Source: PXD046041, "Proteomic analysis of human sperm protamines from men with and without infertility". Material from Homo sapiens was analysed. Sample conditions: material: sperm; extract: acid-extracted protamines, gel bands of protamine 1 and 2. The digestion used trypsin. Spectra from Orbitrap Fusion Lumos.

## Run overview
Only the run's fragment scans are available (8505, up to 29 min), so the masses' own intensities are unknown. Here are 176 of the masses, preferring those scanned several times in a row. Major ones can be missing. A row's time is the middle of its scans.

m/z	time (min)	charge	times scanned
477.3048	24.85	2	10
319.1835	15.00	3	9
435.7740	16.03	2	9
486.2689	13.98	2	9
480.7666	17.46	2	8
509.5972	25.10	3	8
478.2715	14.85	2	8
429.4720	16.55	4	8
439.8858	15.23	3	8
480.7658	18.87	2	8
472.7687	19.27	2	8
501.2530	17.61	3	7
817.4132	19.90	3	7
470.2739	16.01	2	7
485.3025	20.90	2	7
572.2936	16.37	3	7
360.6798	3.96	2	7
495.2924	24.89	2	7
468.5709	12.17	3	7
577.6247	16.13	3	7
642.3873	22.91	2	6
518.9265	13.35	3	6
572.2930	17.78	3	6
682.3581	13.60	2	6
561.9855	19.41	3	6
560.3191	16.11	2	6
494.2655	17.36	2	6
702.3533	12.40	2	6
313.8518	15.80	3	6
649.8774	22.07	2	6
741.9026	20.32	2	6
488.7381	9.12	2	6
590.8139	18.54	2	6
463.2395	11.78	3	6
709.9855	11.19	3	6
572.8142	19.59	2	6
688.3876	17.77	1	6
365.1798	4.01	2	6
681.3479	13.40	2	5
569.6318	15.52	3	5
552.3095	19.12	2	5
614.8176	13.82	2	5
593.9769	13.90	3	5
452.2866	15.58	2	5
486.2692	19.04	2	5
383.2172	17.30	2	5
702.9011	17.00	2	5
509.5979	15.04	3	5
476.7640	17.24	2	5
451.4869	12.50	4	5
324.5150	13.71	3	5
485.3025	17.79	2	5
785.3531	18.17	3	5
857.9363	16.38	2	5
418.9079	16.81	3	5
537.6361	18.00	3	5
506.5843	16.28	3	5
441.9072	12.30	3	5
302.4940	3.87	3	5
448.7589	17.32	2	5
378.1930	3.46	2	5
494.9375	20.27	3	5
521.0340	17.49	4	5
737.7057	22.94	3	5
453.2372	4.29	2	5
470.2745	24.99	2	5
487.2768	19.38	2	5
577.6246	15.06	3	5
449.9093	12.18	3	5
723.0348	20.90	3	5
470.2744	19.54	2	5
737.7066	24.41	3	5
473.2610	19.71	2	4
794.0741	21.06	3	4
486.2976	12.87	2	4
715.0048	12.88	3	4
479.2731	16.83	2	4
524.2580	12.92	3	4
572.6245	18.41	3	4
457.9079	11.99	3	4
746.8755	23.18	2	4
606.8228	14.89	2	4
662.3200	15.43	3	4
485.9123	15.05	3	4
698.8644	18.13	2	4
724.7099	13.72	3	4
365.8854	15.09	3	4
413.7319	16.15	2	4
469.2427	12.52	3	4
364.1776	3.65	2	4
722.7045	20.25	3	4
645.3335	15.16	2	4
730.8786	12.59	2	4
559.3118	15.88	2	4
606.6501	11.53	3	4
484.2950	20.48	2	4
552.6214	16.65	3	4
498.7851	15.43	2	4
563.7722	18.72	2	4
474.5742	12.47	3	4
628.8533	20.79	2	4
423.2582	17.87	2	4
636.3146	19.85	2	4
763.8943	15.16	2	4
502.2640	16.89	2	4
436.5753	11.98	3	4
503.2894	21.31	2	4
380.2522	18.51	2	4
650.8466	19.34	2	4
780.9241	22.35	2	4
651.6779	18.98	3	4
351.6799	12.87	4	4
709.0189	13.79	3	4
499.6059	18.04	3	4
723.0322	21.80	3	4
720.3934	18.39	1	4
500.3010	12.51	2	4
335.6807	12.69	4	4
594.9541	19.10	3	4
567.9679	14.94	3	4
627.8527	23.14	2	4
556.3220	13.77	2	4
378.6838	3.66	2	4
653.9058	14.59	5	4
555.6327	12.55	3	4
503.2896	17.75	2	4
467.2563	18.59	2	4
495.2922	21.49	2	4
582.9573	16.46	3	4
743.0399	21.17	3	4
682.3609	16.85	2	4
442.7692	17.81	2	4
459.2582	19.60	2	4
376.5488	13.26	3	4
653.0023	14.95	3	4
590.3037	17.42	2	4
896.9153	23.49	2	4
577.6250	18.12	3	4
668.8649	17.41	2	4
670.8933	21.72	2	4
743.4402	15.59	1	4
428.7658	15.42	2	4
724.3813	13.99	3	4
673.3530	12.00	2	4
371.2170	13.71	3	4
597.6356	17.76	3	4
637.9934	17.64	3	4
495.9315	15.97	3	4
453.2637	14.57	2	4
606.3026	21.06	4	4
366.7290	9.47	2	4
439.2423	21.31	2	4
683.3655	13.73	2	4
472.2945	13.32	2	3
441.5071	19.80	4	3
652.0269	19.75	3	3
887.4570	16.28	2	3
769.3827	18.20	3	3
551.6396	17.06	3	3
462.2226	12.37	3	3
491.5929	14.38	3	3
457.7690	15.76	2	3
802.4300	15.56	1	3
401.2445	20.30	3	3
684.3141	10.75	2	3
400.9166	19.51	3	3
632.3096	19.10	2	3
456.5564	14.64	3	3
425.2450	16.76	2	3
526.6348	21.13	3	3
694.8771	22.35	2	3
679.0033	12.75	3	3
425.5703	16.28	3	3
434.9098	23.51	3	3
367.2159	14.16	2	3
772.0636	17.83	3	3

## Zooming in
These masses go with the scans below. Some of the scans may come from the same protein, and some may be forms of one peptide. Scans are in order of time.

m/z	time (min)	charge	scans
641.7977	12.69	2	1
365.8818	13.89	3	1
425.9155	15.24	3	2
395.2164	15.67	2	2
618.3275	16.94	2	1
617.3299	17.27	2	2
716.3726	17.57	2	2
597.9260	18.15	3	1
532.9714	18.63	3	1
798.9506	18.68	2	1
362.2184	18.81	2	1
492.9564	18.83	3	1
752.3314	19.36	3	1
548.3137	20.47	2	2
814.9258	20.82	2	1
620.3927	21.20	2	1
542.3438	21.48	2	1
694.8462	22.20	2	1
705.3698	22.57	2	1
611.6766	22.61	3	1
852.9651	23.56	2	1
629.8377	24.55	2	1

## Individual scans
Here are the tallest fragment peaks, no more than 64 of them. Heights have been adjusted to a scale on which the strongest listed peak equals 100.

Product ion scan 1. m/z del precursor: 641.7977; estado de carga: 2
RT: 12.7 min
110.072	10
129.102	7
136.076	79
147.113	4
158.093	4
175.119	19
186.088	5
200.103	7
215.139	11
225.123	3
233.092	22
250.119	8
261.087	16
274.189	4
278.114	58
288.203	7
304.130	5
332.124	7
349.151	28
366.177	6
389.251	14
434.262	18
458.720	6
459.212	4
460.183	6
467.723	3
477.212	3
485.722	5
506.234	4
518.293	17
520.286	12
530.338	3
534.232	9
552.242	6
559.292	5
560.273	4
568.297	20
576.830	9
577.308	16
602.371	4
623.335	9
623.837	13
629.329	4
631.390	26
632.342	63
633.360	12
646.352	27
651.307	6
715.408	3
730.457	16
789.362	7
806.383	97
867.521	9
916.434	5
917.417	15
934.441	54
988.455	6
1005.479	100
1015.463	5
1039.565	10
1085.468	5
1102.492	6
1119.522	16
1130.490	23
Peptide: YNAQC(+57.02)QETIR (firm, 99%)
From: Midkine (MDK, P21741)
Fragment assignments: 136.076 -> imm(Y), 158.093 -> y1-NH3, 175.119 -> y1, 186.088 -> internal-NA, 200.103 -> internal-AQ, 215.139 -> internal-TI, 250.119 -> a2, 261.087 -> b2-NH3, 278.114 -> b2, 288.203 -> y2, 332.124 -> b3-NH3, 349.151 -> b3, 389.251 -> y3, 458.720 -> y7-H2O^2+, 459.212 -> y7-NH3^2+, 460.183 -> b4-NH3, 467.723 -> y7^2+, 477.212 -> b4, 518.293 -> y4, 629.329 -> y5-NH3, 646.352 -> y5, 789.362 -> y6-NH3, 806.383 -> y6, 916.434 -> y7-H2O, 917.417 -> y7-NH3, 934.441 -> y7, 988.455 -> y8-NH3, 1005.479 -> y8, 1102.492 -> y9-NH3, 1119.522 -> y9

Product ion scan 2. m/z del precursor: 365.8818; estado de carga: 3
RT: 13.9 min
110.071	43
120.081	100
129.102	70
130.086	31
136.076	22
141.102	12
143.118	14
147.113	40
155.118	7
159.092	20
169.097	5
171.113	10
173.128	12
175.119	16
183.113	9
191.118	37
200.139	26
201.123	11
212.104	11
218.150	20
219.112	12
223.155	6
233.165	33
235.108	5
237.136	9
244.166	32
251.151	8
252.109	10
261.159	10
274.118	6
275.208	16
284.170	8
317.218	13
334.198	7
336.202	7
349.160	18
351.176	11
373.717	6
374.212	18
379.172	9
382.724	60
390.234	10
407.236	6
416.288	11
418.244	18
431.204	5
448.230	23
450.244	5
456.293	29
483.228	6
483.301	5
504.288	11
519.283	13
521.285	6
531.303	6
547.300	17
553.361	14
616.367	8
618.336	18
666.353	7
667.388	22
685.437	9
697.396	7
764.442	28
Peptide: IFAPNHVVAK (firm, 99%)
From: Large ribosomal subunit protein eL20 (RPL18A, Q02543)
Fragment assignments: 110.071 -> imm(H), 120.081 -> imm(F), 129.102 -> y1-H2O, 130.086 -> y1-NH3, 141.102 -> internal-AP-CO, 143.118 -> internal-VA-CO, 147.113 -> y1, 169.097 -> internal-AP, 171.113 -> internal-VA, 191.118 -> internal-FA-CO, 200.139 -> y2-H2O, 201.123 -> y2-NH3, 212.104 -> internal-PN, 218.150 -> y2, 219.112 -> internal-FA, 233.165 -> a2, 237.136 -> internal-HV, 252.109 -> internal-NH, 261.159 -> b2, 317.218 -> y3, 334.198 -> y6^2+, 336.202 -> internal-HVV, 349.160 -> internal-PNH, 351.176 -> internal-NHV, 374.212 -> y7-NH3^2+, 382.724 -> y7^2+, 416.288 -> y4, 418.244 -> y8^2+, 448.230 -> internal-PNHV, 450.244 -> internal-NHVV, 547.300 -> internal-PNHVV, 618.336 -> internal-PNHVVA, 667.388 -> y6, 764.442 -> y7

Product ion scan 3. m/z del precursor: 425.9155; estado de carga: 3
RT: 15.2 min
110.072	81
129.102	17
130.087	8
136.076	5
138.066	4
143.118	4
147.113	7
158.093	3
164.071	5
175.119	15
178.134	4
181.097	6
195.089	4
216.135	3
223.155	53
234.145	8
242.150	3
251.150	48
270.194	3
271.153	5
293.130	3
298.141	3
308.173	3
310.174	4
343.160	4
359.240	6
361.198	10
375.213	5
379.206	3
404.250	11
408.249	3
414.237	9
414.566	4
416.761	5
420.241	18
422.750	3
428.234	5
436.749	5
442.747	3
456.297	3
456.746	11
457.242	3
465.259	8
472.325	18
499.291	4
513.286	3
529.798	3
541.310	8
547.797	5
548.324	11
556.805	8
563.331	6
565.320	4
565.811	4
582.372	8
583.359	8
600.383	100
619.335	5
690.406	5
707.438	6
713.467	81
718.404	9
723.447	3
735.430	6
Peptide: RLRLWM(+15.99)GLSK (speculative, 30%); RLRLW(+15.99)MGLSK (speculative, 10%); another sequence or form (tentative, 60%)
Too few site-determining ions to place the modification firmly.
From: Polycystin-1 (PKD1, P98161), if the peptide is right
Fragment assignments under the best match: 129.102 -> y1-H2O, 130.087 -> y1-NH3, 147.113 -> y1, 216.135 -> y2-H2O, 234.145 -> y2, 270.194 -> b2, 404.250 -> y4, 420.241 -> parent-NH3^3+, 428.234 -> b6-NH3^2+, 436.749 -> b6^2+, 456.746 -> b7-NH3^2+, 465.259 -> b7^2+, 513.286 -> b8-NH3^2+, 556.805 -> b9-NH3^2+, 565.320 -> b9^2+

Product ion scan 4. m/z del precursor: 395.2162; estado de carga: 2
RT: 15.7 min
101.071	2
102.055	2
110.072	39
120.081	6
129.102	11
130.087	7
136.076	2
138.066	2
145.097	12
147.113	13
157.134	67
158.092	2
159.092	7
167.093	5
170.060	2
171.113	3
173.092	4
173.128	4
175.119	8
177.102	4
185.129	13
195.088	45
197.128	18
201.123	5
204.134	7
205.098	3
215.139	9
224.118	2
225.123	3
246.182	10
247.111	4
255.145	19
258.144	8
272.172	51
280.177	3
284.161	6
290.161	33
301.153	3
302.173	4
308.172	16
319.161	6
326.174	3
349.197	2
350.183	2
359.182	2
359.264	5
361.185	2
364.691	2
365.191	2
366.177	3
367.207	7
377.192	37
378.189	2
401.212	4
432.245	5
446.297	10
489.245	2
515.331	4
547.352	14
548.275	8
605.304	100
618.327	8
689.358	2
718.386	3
Peptide: ALGFEPR (firm, 98%)
From: Centrin-1 (CETN1, Q12798)
Fragment assignments: 102.055 -> imm(E), 120.081 -> imm(F), 157.134 -> a2, 158.092 -> y1-NH3, 171.113 -> internal-LG, 175.119 -> y1, 177.102 -> internal-GF-CO, 185.129 -> b2, 205.098 -> internal-GF, 255.145 -> y2-NH3, 272.172 -> y2, 401.212 -> y3, 548.275 -> y4, 605.304 -> y5, 718.386 -> y6

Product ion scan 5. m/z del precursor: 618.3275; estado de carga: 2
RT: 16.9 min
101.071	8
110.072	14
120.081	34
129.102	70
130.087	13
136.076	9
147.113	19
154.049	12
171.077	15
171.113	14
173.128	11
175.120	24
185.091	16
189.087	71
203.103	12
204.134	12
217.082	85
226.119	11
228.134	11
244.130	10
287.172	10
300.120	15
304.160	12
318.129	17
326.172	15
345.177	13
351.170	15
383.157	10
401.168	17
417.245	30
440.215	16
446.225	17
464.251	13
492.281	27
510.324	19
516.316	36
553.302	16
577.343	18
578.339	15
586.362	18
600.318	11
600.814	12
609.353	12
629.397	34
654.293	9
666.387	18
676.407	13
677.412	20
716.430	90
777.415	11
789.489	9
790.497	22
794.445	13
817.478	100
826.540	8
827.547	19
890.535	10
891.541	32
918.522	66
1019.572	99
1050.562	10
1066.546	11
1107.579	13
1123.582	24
Peptide: SETTTSLVLER (firm, 99%)
From: Single-stranded DNA-binding protein, mitochondrial (SSBP1, Q04837)
Fragment assignments: 175.120 -> y1, 185.091 -> internal-TT-H2O, 189.087 -> a2, 203.103 -> internal-TT, 217.082 -> b2, 300.120 -> b3-H2O, 304.160 -> y2, 318.129 -> b3, 401.168 -> b4-H2O, 417.245 -> y3, 516.316 -> y4, 629.397 -> y5, 716.430 -> y6, 817.478 -> y7, 918.522 -> y8, 1019.572 -> y9

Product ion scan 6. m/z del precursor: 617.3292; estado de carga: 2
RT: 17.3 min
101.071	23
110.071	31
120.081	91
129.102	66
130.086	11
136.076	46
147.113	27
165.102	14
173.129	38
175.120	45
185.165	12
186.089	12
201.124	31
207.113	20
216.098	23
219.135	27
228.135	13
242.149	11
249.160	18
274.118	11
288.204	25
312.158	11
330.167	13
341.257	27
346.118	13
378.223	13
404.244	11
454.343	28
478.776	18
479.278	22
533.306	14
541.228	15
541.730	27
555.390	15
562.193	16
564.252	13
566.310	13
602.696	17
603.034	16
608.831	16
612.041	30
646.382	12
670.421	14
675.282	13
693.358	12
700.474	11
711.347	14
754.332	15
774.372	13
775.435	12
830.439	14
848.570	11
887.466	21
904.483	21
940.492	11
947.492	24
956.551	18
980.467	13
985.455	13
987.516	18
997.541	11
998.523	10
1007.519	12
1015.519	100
Peptide: KIVITDC(+57.02)GQLS (firm, 99%)
From: Peptidyl-prolyl cis-trans isomerase F, mitochondrial (PPIF, P30405)
Fragment assignments: 101.071 -> imm(Q), 201.124 -> y2-H2O, 219.135 -> y2, 330.167 -> y3-NH3, 341.257 -> b3, 346.118 -> internal-C(+57.02)GQ, 454.343 -> b4, 555.390 -> b5, 564.252 -> y5, 608.831 -> parent-NH3^2+, 670.421 -> b6, 830.439 -> b7, 887.466 -> b8, 1015.519 -> b9

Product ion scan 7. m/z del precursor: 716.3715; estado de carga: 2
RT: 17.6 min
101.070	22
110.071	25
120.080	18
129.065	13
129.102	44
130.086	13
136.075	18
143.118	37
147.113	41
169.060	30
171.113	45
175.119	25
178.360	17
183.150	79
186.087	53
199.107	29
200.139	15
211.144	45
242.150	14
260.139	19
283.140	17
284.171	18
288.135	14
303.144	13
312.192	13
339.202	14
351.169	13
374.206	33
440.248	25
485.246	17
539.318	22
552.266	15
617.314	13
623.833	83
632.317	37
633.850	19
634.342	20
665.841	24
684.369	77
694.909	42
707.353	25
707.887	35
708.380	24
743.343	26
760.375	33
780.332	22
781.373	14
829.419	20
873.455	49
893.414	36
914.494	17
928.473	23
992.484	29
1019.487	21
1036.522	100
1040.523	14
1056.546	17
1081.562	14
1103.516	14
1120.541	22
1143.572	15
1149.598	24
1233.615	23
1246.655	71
Peptide: none found

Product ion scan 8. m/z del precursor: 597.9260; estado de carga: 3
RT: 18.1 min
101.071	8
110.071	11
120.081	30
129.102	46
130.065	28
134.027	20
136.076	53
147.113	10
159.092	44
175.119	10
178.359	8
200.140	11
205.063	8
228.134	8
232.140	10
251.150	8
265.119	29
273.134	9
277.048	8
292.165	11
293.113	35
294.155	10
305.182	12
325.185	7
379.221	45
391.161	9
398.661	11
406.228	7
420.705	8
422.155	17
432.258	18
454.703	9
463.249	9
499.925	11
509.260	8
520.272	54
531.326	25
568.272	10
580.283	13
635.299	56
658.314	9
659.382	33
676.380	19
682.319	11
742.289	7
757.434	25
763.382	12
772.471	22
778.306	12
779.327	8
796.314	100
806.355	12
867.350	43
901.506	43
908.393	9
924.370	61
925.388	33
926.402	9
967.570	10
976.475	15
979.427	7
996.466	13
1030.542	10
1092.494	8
Peptide: unknown

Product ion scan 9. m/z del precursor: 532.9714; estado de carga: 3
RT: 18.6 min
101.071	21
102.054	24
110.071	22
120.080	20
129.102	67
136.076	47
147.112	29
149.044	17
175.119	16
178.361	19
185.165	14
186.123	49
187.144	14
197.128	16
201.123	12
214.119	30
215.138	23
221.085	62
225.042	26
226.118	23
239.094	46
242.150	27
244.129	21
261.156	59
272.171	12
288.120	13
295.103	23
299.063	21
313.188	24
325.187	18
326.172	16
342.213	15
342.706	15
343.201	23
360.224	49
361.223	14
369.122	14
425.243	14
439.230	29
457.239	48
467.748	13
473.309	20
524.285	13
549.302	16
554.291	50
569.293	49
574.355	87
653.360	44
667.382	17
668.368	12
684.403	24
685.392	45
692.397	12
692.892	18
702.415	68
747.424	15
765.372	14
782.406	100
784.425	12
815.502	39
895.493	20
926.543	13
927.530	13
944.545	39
Peptide: NVKDPVEIQTLVNK (firm, 99%)
From: LYR motif-containing protein 4 (LYRM4, Q9HD34)
Fragment assignments: 101.071 -> imm(Q), 102.054 -> imm(E), 129.102 -> y1-H2O, 147.112 -> y1, 186.123 -> a2, 187.144 -> internal-TL-CO, 197.128 -> internal-PV, 214.119 -> b2, 215.138 -> internal-TL, 242.150 -> internal-IQ, 244.129 -> y2-NH3, 261.156 -> y2, 325.187 -> b3-NH3, 326.172 -> internal-PVE, 342.213 -> b3, 342.706 -> y6-H2O^2+, 343.201 -> y3-NH3, 360.224 -> y3, 439.230 -> b4-H2O, 457.239 -> b4, 473.309 -> y4, 554.291 -> b5, 574.355 -> y5, 653.360 -> b6, 684.403 -> y6-H2O, 685.392 -> y6-NH3, 692.397 -> y12^2+, 692.892 -> y12^2+ isotope, 702.415 -> y6, 765.372 -> b7-NH3, 782.406 -> b7, 815.502 -> y7, 895.493 -> b8, 926.543 -> y8-H2O, 944.545 -> y8

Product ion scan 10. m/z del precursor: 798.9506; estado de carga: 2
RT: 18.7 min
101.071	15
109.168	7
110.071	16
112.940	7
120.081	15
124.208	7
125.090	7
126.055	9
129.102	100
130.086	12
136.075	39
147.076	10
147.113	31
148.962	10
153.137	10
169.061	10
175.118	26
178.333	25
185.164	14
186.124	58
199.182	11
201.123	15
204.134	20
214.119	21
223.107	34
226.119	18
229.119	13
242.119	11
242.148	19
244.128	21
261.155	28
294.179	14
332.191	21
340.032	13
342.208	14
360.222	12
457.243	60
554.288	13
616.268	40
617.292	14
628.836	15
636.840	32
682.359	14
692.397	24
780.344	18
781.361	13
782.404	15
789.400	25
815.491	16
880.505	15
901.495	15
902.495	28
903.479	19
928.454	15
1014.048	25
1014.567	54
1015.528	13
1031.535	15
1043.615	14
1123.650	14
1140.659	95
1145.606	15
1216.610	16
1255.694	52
Same neutral mass as scan 9, at another charge and at about the same time. Recurring here: that scan's b4, b5, b7, y1, y2, y3, y7 and y12^2+.
Peptide: NVKDPVEIQTLVNK (firm, 99%)
From: LYR motif-containing protein 4 (LYRM4, Q9HD34)
Fragment assignments: 101.071 -> imm(Q), 129.102 -> y1-H2O, 130.086 -> y1-NH3, 147.113 -> y1, 186.124 -> a2, 214.119 -> b2, 244.128 -> y2-NH3, 261.155 -> y2, 342.208 -> b3, 360.222 -> y3, 457.243 -> b4, 554.288 -> b5, 692.397 -> y12^2+, 782.404 -> b7, 815.491 -> y7, 1043.615 -> y9, 1123.650 -> y10-NH3, 1140.659 -> y10, 1255.694 -> y11

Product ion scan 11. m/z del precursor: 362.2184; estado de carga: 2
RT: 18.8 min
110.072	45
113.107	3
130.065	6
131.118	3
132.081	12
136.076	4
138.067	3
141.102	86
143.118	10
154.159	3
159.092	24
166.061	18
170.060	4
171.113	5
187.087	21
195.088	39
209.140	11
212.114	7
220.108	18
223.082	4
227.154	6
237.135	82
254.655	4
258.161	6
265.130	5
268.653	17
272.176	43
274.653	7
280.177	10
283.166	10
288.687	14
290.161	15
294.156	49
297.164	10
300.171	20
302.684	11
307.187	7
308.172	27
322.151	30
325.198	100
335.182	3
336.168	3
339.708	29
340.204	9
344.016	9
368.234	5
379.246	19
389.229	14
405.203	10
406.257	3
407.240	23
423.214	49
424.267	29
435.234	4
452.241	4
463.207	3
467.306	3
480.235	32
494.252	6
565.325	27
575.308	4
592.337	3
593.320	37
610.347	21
Peptide: no reliable match

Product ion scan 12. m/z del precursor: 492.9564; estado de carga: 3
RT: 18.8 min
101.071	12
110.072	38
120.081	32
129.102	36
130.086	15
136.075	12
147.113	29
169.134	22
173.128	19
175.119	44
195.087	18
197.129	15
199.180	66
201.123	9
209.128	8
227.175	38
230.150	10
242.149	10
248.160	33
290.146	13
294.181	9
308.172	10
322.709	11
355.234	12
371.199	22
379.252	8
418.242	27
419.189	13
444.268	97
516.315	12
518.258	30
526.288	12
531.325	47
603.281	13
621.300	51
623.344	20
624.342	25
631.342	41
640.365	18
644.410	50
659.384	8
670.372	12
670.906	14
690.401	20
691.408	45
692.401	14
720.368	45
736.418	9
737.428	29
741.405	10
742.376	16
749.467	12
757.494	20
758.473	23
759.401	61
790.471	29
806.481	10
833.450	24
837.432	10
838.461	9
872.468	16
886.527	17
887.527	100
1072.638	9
Peptide: HGPISEVLLIKDR (firm, 99%)
From: RNA-binding motif protein, Y chromosome, family 1 member B (RBMY1B, A6NDE4) (or a close relative)
Fragment assignments: 110.072 -> imm(H), 175.119 -> y1, 195.087 -> b2, 290.146 -> y2, 322.709 -> y5^2+, 379.252 -> y6^2+, 418.242 -> y3, 526.288 -> internal-PISEV, 531.325 -> y4, 621.300 -> b6, 644.410 -> y5, 720.368 -> b7, 757.494 -> y6, 833.450 -> b8, 1072.638 -> y9

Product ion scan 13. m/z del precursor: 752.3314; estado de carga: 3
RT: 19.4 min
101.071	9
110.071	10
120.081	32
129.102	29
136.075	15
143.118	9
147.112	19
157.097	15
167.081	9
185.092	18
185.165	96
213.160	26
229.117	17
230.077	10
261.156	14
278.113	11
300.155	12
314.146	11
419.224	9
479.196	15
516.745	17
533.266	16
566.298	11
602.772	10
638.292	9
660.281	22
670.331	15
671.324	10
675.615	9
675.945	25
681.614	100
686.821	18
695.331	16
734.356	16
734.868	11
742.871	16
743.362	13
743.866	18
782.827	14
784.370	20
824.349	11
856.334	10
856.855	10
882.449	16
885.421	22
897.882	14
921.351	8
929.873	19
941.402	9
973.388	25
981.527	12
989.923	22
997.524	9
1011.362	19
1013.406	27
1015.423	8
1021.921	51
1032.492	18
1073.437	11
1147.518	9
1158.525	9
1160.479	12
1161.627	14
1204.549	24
Peptide: VIPSFM(+15.99)C(+57.02)Q(+0.98)AGDFTNHNGTGGK (firm, 99%)
From: Peptidyl-prolyl cis-trans isomerase F, mitochondrial (PPIF, P30405)
Fragment assignments: 110.071 -> imm(H), 120.081 -> imm(F), 129.102 -> y1-H2O, 147.112 -> y1, 157.097 -> internal-PS-CO, 167.081 -> internal-PS-H2O, 185.092 -> internal-PS, 185.165 -> a2, 213.160 -> b2, 261.156 -> y3, 419.224 -> y5, 479.196 -> internal-PSFM(+15.99), 516.745 -> y10^2+, 533.266 -> y6, 602.772 -> y12^2+, 638.292 -> y13^2+, 670.331 -> y7, 681.614 -> y19^3+, 782.827 -> y15^2+, 784.370 -> y8, 824.349 -> y16-CH4SO^2+, 856.334 -> y16^2+, 885.421 -> y9, 897.882 -> y17-CH4SO^2+, 921.351 -> y17-NH3^2+, 929.873 -> y17^2+, 941.402 -> y18-CH4SO^2+, 973.388 -> y18^2+, 989.923 -> y19-CH4SO^2+, 1013.406 -> y19-NH3^2+, 1021.921 -> y19^2+, 1032.492 -> y10, 1147.518 -> y11, 1204.549 -> y12

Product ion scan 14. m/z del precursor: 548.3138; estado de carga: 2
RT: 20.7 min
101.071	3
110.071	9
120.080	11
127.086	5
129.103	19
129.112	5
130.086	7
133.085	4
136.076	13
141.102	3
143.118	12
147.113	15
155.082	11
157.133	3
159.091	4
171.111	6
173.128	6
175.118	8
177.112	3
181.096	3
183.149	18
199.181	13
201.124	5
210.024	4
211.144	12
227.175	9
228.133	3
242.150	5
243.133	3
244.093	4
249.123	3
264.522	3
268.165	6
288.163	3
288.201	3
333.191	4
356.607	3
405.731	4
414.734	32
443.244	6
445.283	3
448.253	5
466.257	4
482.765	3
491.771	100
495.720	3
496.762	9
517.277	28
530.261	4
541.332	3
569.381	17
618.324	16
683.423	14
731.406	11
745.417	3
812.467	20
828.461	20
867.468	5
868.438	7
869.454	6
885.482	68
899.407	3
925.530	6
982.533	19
Peptide: LPGPLTPSWK (firm, 99%)
From: Isoform 2 of Protamine-2 (PRM2, P04554-2)
Fragment assignments: 127.086 -> internal-PG-CO, 129.103 -> y1-H2O, 130.086 -> y1-NH3, 147.113 -> y1, 155.082 -> internal-PG, 159.091 -> imm(W), 183.149 -> a2, 211.144 -> b2, 268.165 -> b3, 333.191 -> y2, 405.731 -> y7-H2O^2+, 414.734 -> y7^2+, 443.244 -> y8^2+, 482.765 -> y9-H2O^2+, 491.771 -> y9^2+, 517.277 -> y4, 618.324 -> y5, 731.406 -> y6, 745.417 -> b8-H2O, 828.461 -> y7, 867.468 -> y8-H2O, 885.482 -> y8, 982.533 -> y9

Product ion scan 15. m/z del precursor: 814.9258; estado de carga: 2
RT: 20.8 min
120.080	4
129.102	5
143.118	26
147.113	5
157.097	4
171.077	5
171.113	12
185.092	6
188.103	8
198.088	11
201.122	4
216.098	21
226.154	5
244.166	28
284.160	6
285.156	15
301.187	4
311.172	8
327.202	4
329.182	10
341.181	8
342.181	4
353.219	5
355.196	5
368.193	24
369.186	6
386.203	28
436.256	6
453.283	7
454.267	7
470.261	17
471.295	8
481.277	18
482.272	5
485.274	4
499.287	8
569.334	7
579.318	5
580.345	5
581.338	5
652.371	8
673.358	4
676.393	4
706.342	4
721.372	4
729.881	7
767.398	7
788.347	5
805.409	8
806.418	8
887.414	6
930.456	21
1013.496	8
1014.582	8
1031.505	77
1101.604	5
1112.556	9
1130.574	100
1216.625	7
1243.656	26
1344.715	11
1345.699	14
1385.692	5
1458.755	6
Peptide: SPVEDSPQISITDIK (good, 90%)
From: Transketolase-like protein 2 (TKTL2, Q9H0I9)
Fragment assignments: 129.102 -> y1-H2O, 147.113 -> y1, 157.097 -> a2, 185.092 -> b2, 284.160 -> b3, 499.287 -> y9-NH3^2+, 673.358 -> y12^2+, 676.393 -> y6, 806.418 -> parent-NH3^2+, 1014.582 -> y9, 1101.604 -> y10, 1216.625 -> y11, 1345.699 -> y12

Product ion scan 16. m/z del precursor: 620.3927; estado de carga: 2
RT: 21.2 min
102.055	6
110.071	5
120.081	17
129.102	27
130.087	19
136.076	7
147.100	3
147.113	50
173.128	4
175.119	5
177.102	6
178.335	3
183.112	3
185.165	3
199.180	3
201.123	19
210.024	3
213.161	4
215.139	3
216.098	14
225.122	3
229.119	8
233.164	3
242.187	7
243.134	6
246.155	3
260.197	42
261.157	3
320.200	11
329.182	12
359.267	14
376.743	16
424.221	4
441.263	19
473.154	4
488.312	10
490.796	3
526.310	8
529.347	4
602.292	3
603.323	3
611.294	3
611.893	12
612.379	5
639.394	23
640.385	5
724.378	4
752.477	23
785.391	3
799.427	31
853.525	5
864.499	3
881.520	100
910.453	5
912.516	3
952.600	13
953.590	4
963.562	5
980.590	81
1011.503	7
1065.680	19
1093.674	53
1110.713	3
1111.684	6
Peptide: RLQQLIEVLK (firm, 99%)
From: Acrosin (ACR, P10323)
Fragment assignments: 102.055 -> imm(E), 129.102 -> y1-H2O, 130.087 -> y1-NH3, 147.113 -> y1, 185.165 -> internal-VL-CO, 201.123 -> internal-EV-CO, 213.161 -> internal-VL, 215.139 -> internal-IE-CO, 225.122 -> internal-IE-H2O, 229.119 -> internal-EV, 242.187 -> y2-H2O, 243.134 -> internal-IE, 260.197 -> y2, 320.200 -> b5^2+, 359.267 -> y3, 376.743 -> b6^2+, 441.263 -> b7^2+, 488.312 -> y4, 490.796 -> b8^2+, 526.310 -> b4, 639.394 -> b5, 752.477 -> b6, 853.525 -> a7, 864.499 -> b7-NH3, 881.520 -> b7, 952.600 -> a8, 963.562 -> b8-NH3, 980.590 -> b8, 1065.680 -> a9, 1093.674 -> b9

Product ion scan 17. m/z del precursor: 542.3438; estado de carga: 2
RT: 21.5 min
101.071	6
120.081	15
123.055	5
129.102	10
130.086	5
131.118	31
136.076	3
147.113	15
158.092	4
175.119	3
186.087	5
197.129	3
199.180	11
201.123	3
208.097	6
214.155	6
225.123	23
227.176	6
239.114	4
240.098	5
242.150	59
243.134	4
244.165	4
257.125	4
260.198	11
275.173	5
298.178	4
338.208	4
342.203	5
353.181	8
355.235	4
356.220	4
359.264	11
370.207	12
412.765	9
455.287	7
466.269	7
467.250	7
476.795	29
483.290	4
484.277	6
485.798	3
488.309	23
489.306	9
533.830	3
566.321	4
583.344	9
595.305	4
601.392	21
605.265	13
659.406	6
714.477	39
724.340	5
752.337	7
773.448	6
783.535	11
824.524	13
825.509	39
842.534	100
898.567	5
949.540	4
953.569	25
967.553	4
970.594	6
Against scan 16, the neutral mass is about 156.10 Da lighter. Recurring here: scan 16's y1, y2, y3 and y4. Shifted by that mass: that scan's b4 to 370.207 (b3 here), b5 to 483.290 (b4 here).
Peptide: LQQLIEVLK (firm, 99%)
From: Acrosin (ACR, P10323)
Fragment assignments: 101.071 -> imm(Q), 129.102 -> y1-H2O, 130.086 -> y1-NH3, 147.113 -> y1, 199.180 -> internal-LI-CO, 214.155 -> a2, 225.123 -> b2-NH3, 227.176 -> internal-LI, 242.150 -> b2, 243.134 -> internal-IE, 257.125 -> internal-QQ, 260.198 -> y2, 338.208 -> internal-LIE-H2O, 342.203 -> internal-IEV, 353.181 -> b3-NH3, 355.235 -> internal-QLI, 356.220 -> internal-LIE, 359.264 -> y3, 370.207 -> b3, 412.765 -> y7-H2O^2+, 455.287 -> internal-LIEV, 466.269 -> b4-NH3, 476.795 -> y8-H2O^2+, 483.290 -> b4, 484.277 -> internal-QLIE, 485.798 -> y8^2+, 488.309 -> y4, 533.830 -> parent-NH3^2+, 601.392 -> y5, 714.477 -> y6, 824.524 -> y7-H2O, 825.509 -> y7-NH3, 842.534 -> y7, 953.569 -> y8-NH3, 970.594 -> y8

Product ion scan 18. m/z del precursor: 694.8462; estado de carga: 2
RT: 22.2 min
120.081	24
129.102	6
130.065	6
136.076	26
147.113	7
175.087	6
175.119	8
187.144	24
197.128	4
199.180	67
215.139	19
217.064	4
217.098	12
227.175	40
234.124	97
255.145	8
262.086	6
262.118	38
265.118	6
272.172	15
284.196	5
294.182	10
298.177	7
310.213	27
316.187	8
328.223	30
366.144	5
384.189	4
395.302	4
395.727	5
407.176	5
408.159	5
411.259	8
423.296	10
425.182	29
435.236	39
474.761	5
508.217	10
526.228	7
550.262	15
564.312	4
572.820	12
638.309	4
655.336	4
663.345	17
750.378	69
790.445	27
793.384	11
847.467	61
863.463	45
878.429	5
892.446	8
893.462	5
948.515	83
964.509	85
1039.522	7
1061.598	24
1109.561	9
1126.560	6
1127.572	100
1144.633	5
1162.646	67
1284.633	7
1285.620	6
Peptide: NFYTLSIDYPR (firm, 99%)
From: Probable inactive ribonuclease-like protein 13 (RNASE13, Q5GAN3)
Fragment assignments: 120.081 -> imm(F), 136.076 -> imm(Y), 175.119 -> y1, 187.144 -> internal-TL-CO, 197.128 -> internal-TL-H2O, 215.139 -> internal-TL, 234.124 -> a2, 255.145 -> y2-NH3, 262.118 -> b2, 265.118 -> internal-YT, 272.172 -> y2, 407.176 -> b3-H2O, 408.159 -> b3-NH3, 425.182 -> b3, 435.236 -> y3, 508.217 -> b4-H2O, 526.228 -> b4, 550.262 -> y4, 663.345 -> y5, 750.378 -> y6, 863.463 -> y7, 964.509 -> y8, 1109.561 -> y9-H2O, 1127.572 -> y9

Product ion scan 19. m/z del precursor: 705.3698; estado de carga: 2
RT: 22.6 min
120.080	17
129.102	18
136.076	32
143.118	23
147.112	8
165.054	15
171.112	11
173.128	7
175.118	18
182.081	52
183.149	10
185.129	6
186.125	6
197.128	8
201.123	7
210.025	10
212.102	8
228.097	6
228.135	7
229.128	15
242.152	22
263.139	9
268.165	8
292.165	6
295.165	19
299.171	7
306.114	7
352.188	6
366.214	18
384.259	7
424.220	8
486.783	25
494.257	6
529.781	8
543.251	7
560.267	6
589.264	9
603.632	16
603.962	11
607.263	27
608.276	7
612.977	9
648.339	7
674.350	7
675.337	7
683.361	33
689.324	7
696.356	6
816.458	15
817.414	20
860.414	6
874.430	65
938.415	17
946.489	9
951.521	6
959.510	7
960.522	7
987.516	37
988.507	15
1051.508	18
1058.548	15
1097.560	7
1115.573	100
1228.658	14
Peptide: KYEADPIGIAGLY (firm, 99%)
From: Probable inactive ribonuclease-like protein 13 (RNASE13, Q5GAN3)
Fragment assignments: 136.076 -> imm(Y), 143.118 -> internal-IG-CO, 171.112 -> internal-IG, 182.081 -> y1, 185.129 -> internal-IA, 242.152 -> internal-GIA, 268.165 -> internal-PIG, 292.165 -> b2, 295.165 -> y2, 299.171 -> internal-GIAG, 352.188 -> y3, 494.257 -> b9^2+, 529.781 -> b10^2+, 589.264 -> b5-H2O, 607.263 -> b5, 696.356 -> parent-H2O^2+, 817.414 -> b7, 874.430 -> b8, 987.516 -> b9, 1058.548 -> b10, 1097.560 -> b11-H2O, 1115.573 -> b11, 1228.658 -> b12

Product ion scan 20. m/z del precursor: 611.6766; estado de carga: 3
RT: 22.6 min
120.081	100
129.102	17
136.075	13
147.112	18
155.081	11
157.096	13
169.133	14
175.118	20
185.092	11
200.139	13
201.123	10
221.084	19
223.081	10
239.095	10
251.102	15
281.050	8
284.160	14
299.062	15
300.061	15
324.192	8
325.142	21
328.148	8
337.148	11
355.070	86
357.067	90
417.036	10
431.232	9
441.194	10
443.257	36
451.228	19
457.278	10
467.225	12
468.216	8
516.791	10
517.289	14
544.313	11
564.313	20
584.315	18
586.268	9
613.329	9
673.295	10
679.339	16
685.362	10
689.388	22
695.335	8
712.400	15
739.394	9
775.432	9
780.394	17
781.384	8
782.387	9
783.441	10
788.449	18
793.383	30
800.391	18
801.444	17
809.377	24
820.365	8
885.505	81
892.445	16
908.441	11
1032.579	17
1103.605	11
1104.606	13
Peptide: SPVFLSVAFPVEDVAKK (firm, 99%)
From: Isoform 3 of Calcium-binding tyrosine phosphorylation-regulated protein (CABYR, O75952-3)
Fragment assignments: 120.081 -> imm(F), 129.102 -> y1-H2O, 147.112 -> y1, 157.096 -> a2, 185.092 -> b2, 284.160 -> b3, 431.232 -> b4, 441.194 -> internal-PVED, 443.257 -> y8^2+, 457.278 -> internal-PVFL, 516.791 -> y9^2+, 517.289 -> y14^3+, 544.313 -> b5, 613.329 -> b6-H2O, 689.388 -> y6, 712.400 -> b7-H2O, 775.432 -> y14^2+, 783.441 -> b8-H2O, 788.449 -> y7, 801.444 -> b8, 885.505 -> y8, 1032.579 -> y9, 1103.605 -> y10, 1104.606 -> y10 isotope

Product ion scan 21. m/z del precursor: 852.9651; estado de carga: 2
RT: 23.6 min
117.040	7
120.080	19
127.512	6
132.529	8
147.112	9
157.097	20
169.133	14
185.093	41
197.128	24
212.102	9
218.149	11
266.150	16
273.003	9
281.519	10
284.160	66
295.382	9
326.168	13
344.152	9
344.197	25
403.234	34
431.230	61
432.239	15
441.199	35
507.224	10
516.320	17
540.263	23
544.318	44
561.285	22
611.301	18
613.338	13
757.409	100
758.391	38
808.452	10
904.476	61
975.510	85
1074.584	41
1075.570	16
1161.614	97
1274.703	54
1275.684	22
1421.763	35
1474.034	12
Against scan 20, this peptide measures about 128.09 Da lighter. Recurring here: scan 20's b2, b3, b4, b5 and y1. Moved by the same mass: scan 20's y6 to 561.285 (y5 here), y8 to 757.409 (y7 here), y9 to 904.476 (y8 here), y10 to 975.510 (y9 here).
Peptide: SPVFLSVAFPVEDVAK (firm, 99%)
From: Isoform 3 of Calcium-binding tyrosine phosphorylation-regulated protein (CABYR, O75952-3)
Fragment assignments: 120.080 -> imm(F), 147.112 -> y1, 157.097 -> a2, 169.133 -> internal-PV-CO, 185.093 -> b2, 197.128 -> internal-PV, 218.149 -> y2, 266.150 -> b3-H2O, 284.160 -> b3, 326.168 -> internal-PVE, 344.197 -> internal-PVF, 403.234 -> a4, 431.230 -> b4, 432.239 -> y4, 441.199 -> internal-PVED, 516.320 -> a5, 540.263 -> internal-PVEDV, 544.318 -> b5, 561.285 -> y5, 611.301 -> internal-PVEDVA, 613.338 -> b6-H2O, 757.409 -> y7, 904.476 -> y8, 975.510 -> y9, 1074.584 -> y10, 1161.614 -> y11, 1274.703 -> y12, 1421.763 -> y13

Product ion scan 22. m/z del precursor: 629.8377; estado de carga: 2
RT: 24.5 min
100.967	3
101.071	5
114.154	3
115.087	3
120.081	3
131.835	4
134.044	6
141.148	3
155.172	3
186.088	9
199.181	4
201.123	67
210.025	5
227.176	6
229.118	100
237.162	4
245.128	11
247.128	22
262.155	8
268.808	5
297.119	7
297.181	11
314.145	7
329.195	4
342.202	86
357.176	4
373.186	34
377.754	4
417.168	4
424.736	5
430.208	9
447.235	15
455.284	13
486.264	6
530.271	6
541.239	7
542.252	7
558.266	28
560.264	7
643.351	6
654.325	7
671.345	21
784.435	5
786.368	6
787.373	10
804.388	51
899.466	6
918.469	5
Peptide: DILLPFQGQLD (firm, 99%)
From: Carboxypeptidase M (CPM, P14384)
Fragment assignments: 101.071 -> imm(Q), 120.081 -> imm(F), 134.044 -> y1, 186.088 -> internal-QG, 199.181 -> internal-IL-CO, 201.123 -> a2, 227.176 -> internal-IL, 229.118 -> b2, 245.128 -> internal-PF, 247.128 -> y2, 314.145 -> internal-QGQ, 342.202 -> b3, 357.176 -> y3-H2O, 373.186 -> internal-PFQ, 430.208 -> internal-PFQG, 455.284 -> b4, 542.252 -> y5-H2O, 558.266 -> internal-PFQGQ, 560.264 -> y5, 671.345 -> internal-PFQGQL, 786.368 -> y7-H2O, 804.388 -> y7, 899.466 -> y8-H2O

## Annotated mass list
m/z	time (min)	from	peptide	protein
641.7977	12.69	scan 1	YNAQC(+57.02)QETIR	MDK
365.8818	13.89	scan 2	IFAPNHVVAK	RPL18A
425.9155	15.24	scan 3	RLRLWM(+15.99)GLSK (only a guess)	PKD1, if the peptide is right
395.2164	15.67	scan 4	ALGFEPR	CETN1
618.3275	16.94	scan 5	SETTTSLVLER	SSBP1
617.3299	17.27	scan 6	KIVITDC(+57.02)GQLS	PPIF
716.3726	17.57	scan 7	not assigned	-
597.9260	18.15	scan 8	not assigned	-
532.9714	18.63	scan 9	NVKDPVEIQTLVNK	LYRM4
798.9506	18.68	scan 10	NVKDPVEIQTLVNK	LYRM4
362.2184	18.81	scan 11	not assigned	-
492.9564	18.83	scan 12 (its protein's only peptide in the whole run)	HGPISEVLLIKDR	RBMY1B (or a close relative) (rests on one peptide)
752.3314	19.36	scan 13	VIPSFM(+15.99)C(+57.02)Q(+0.98)AGDFTNHNGTGGK	PPIF
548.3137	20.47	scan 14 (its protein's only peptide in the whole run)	LPGPLTPSWK	PRM2 (rests on one peptide)
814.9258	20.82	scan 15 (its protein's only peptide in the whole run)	SPVEDSPQISITDIK	TKTL2 (rests on one peptide)
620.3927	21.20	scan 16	RLQQLIEVLK	ACR
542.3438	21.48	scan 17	LQQLIEVLK	ACR
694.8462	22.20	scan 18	NFYTLSIDYPR	RNASE13
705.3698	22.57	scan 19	KYEADPIGIAGLY	RNASE13
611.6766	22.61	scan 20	SPVFLSVAFPVEDVAKK	CABYR
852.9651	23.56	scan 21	SPVFLSVAFPVEDVAK	CABYR
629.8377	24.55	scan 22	DILLPFQGQLD	CPM

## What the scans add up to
- Scans 6 and 13: 2 peptides of Peptidyl-prolyl cis-trans isomerase F, mitochondrial (PPIF, P30405). These scans cover residues 98-118 and 197-207 of its 207 residues.
- Scans 16 and 17: 2 peptides of Acrosin (ACR, P10323). These scans cover residues 387-396 of its 421 residues.
- Scans 18 and 19: 2 peptides of Probable inactive ribonuclease-like protein 13 (RNASE13, Q5GAN3). These scans cover residues 31-41 and 141-153 of its 156 residues.
- Scans 20 and 21: 2 peptides of Isoform 3 of Calcium-binding tyrosine phosphorylation-regulated protein (CABYR, O75952-3). These scans cover residues 328-344 of its 379 residues.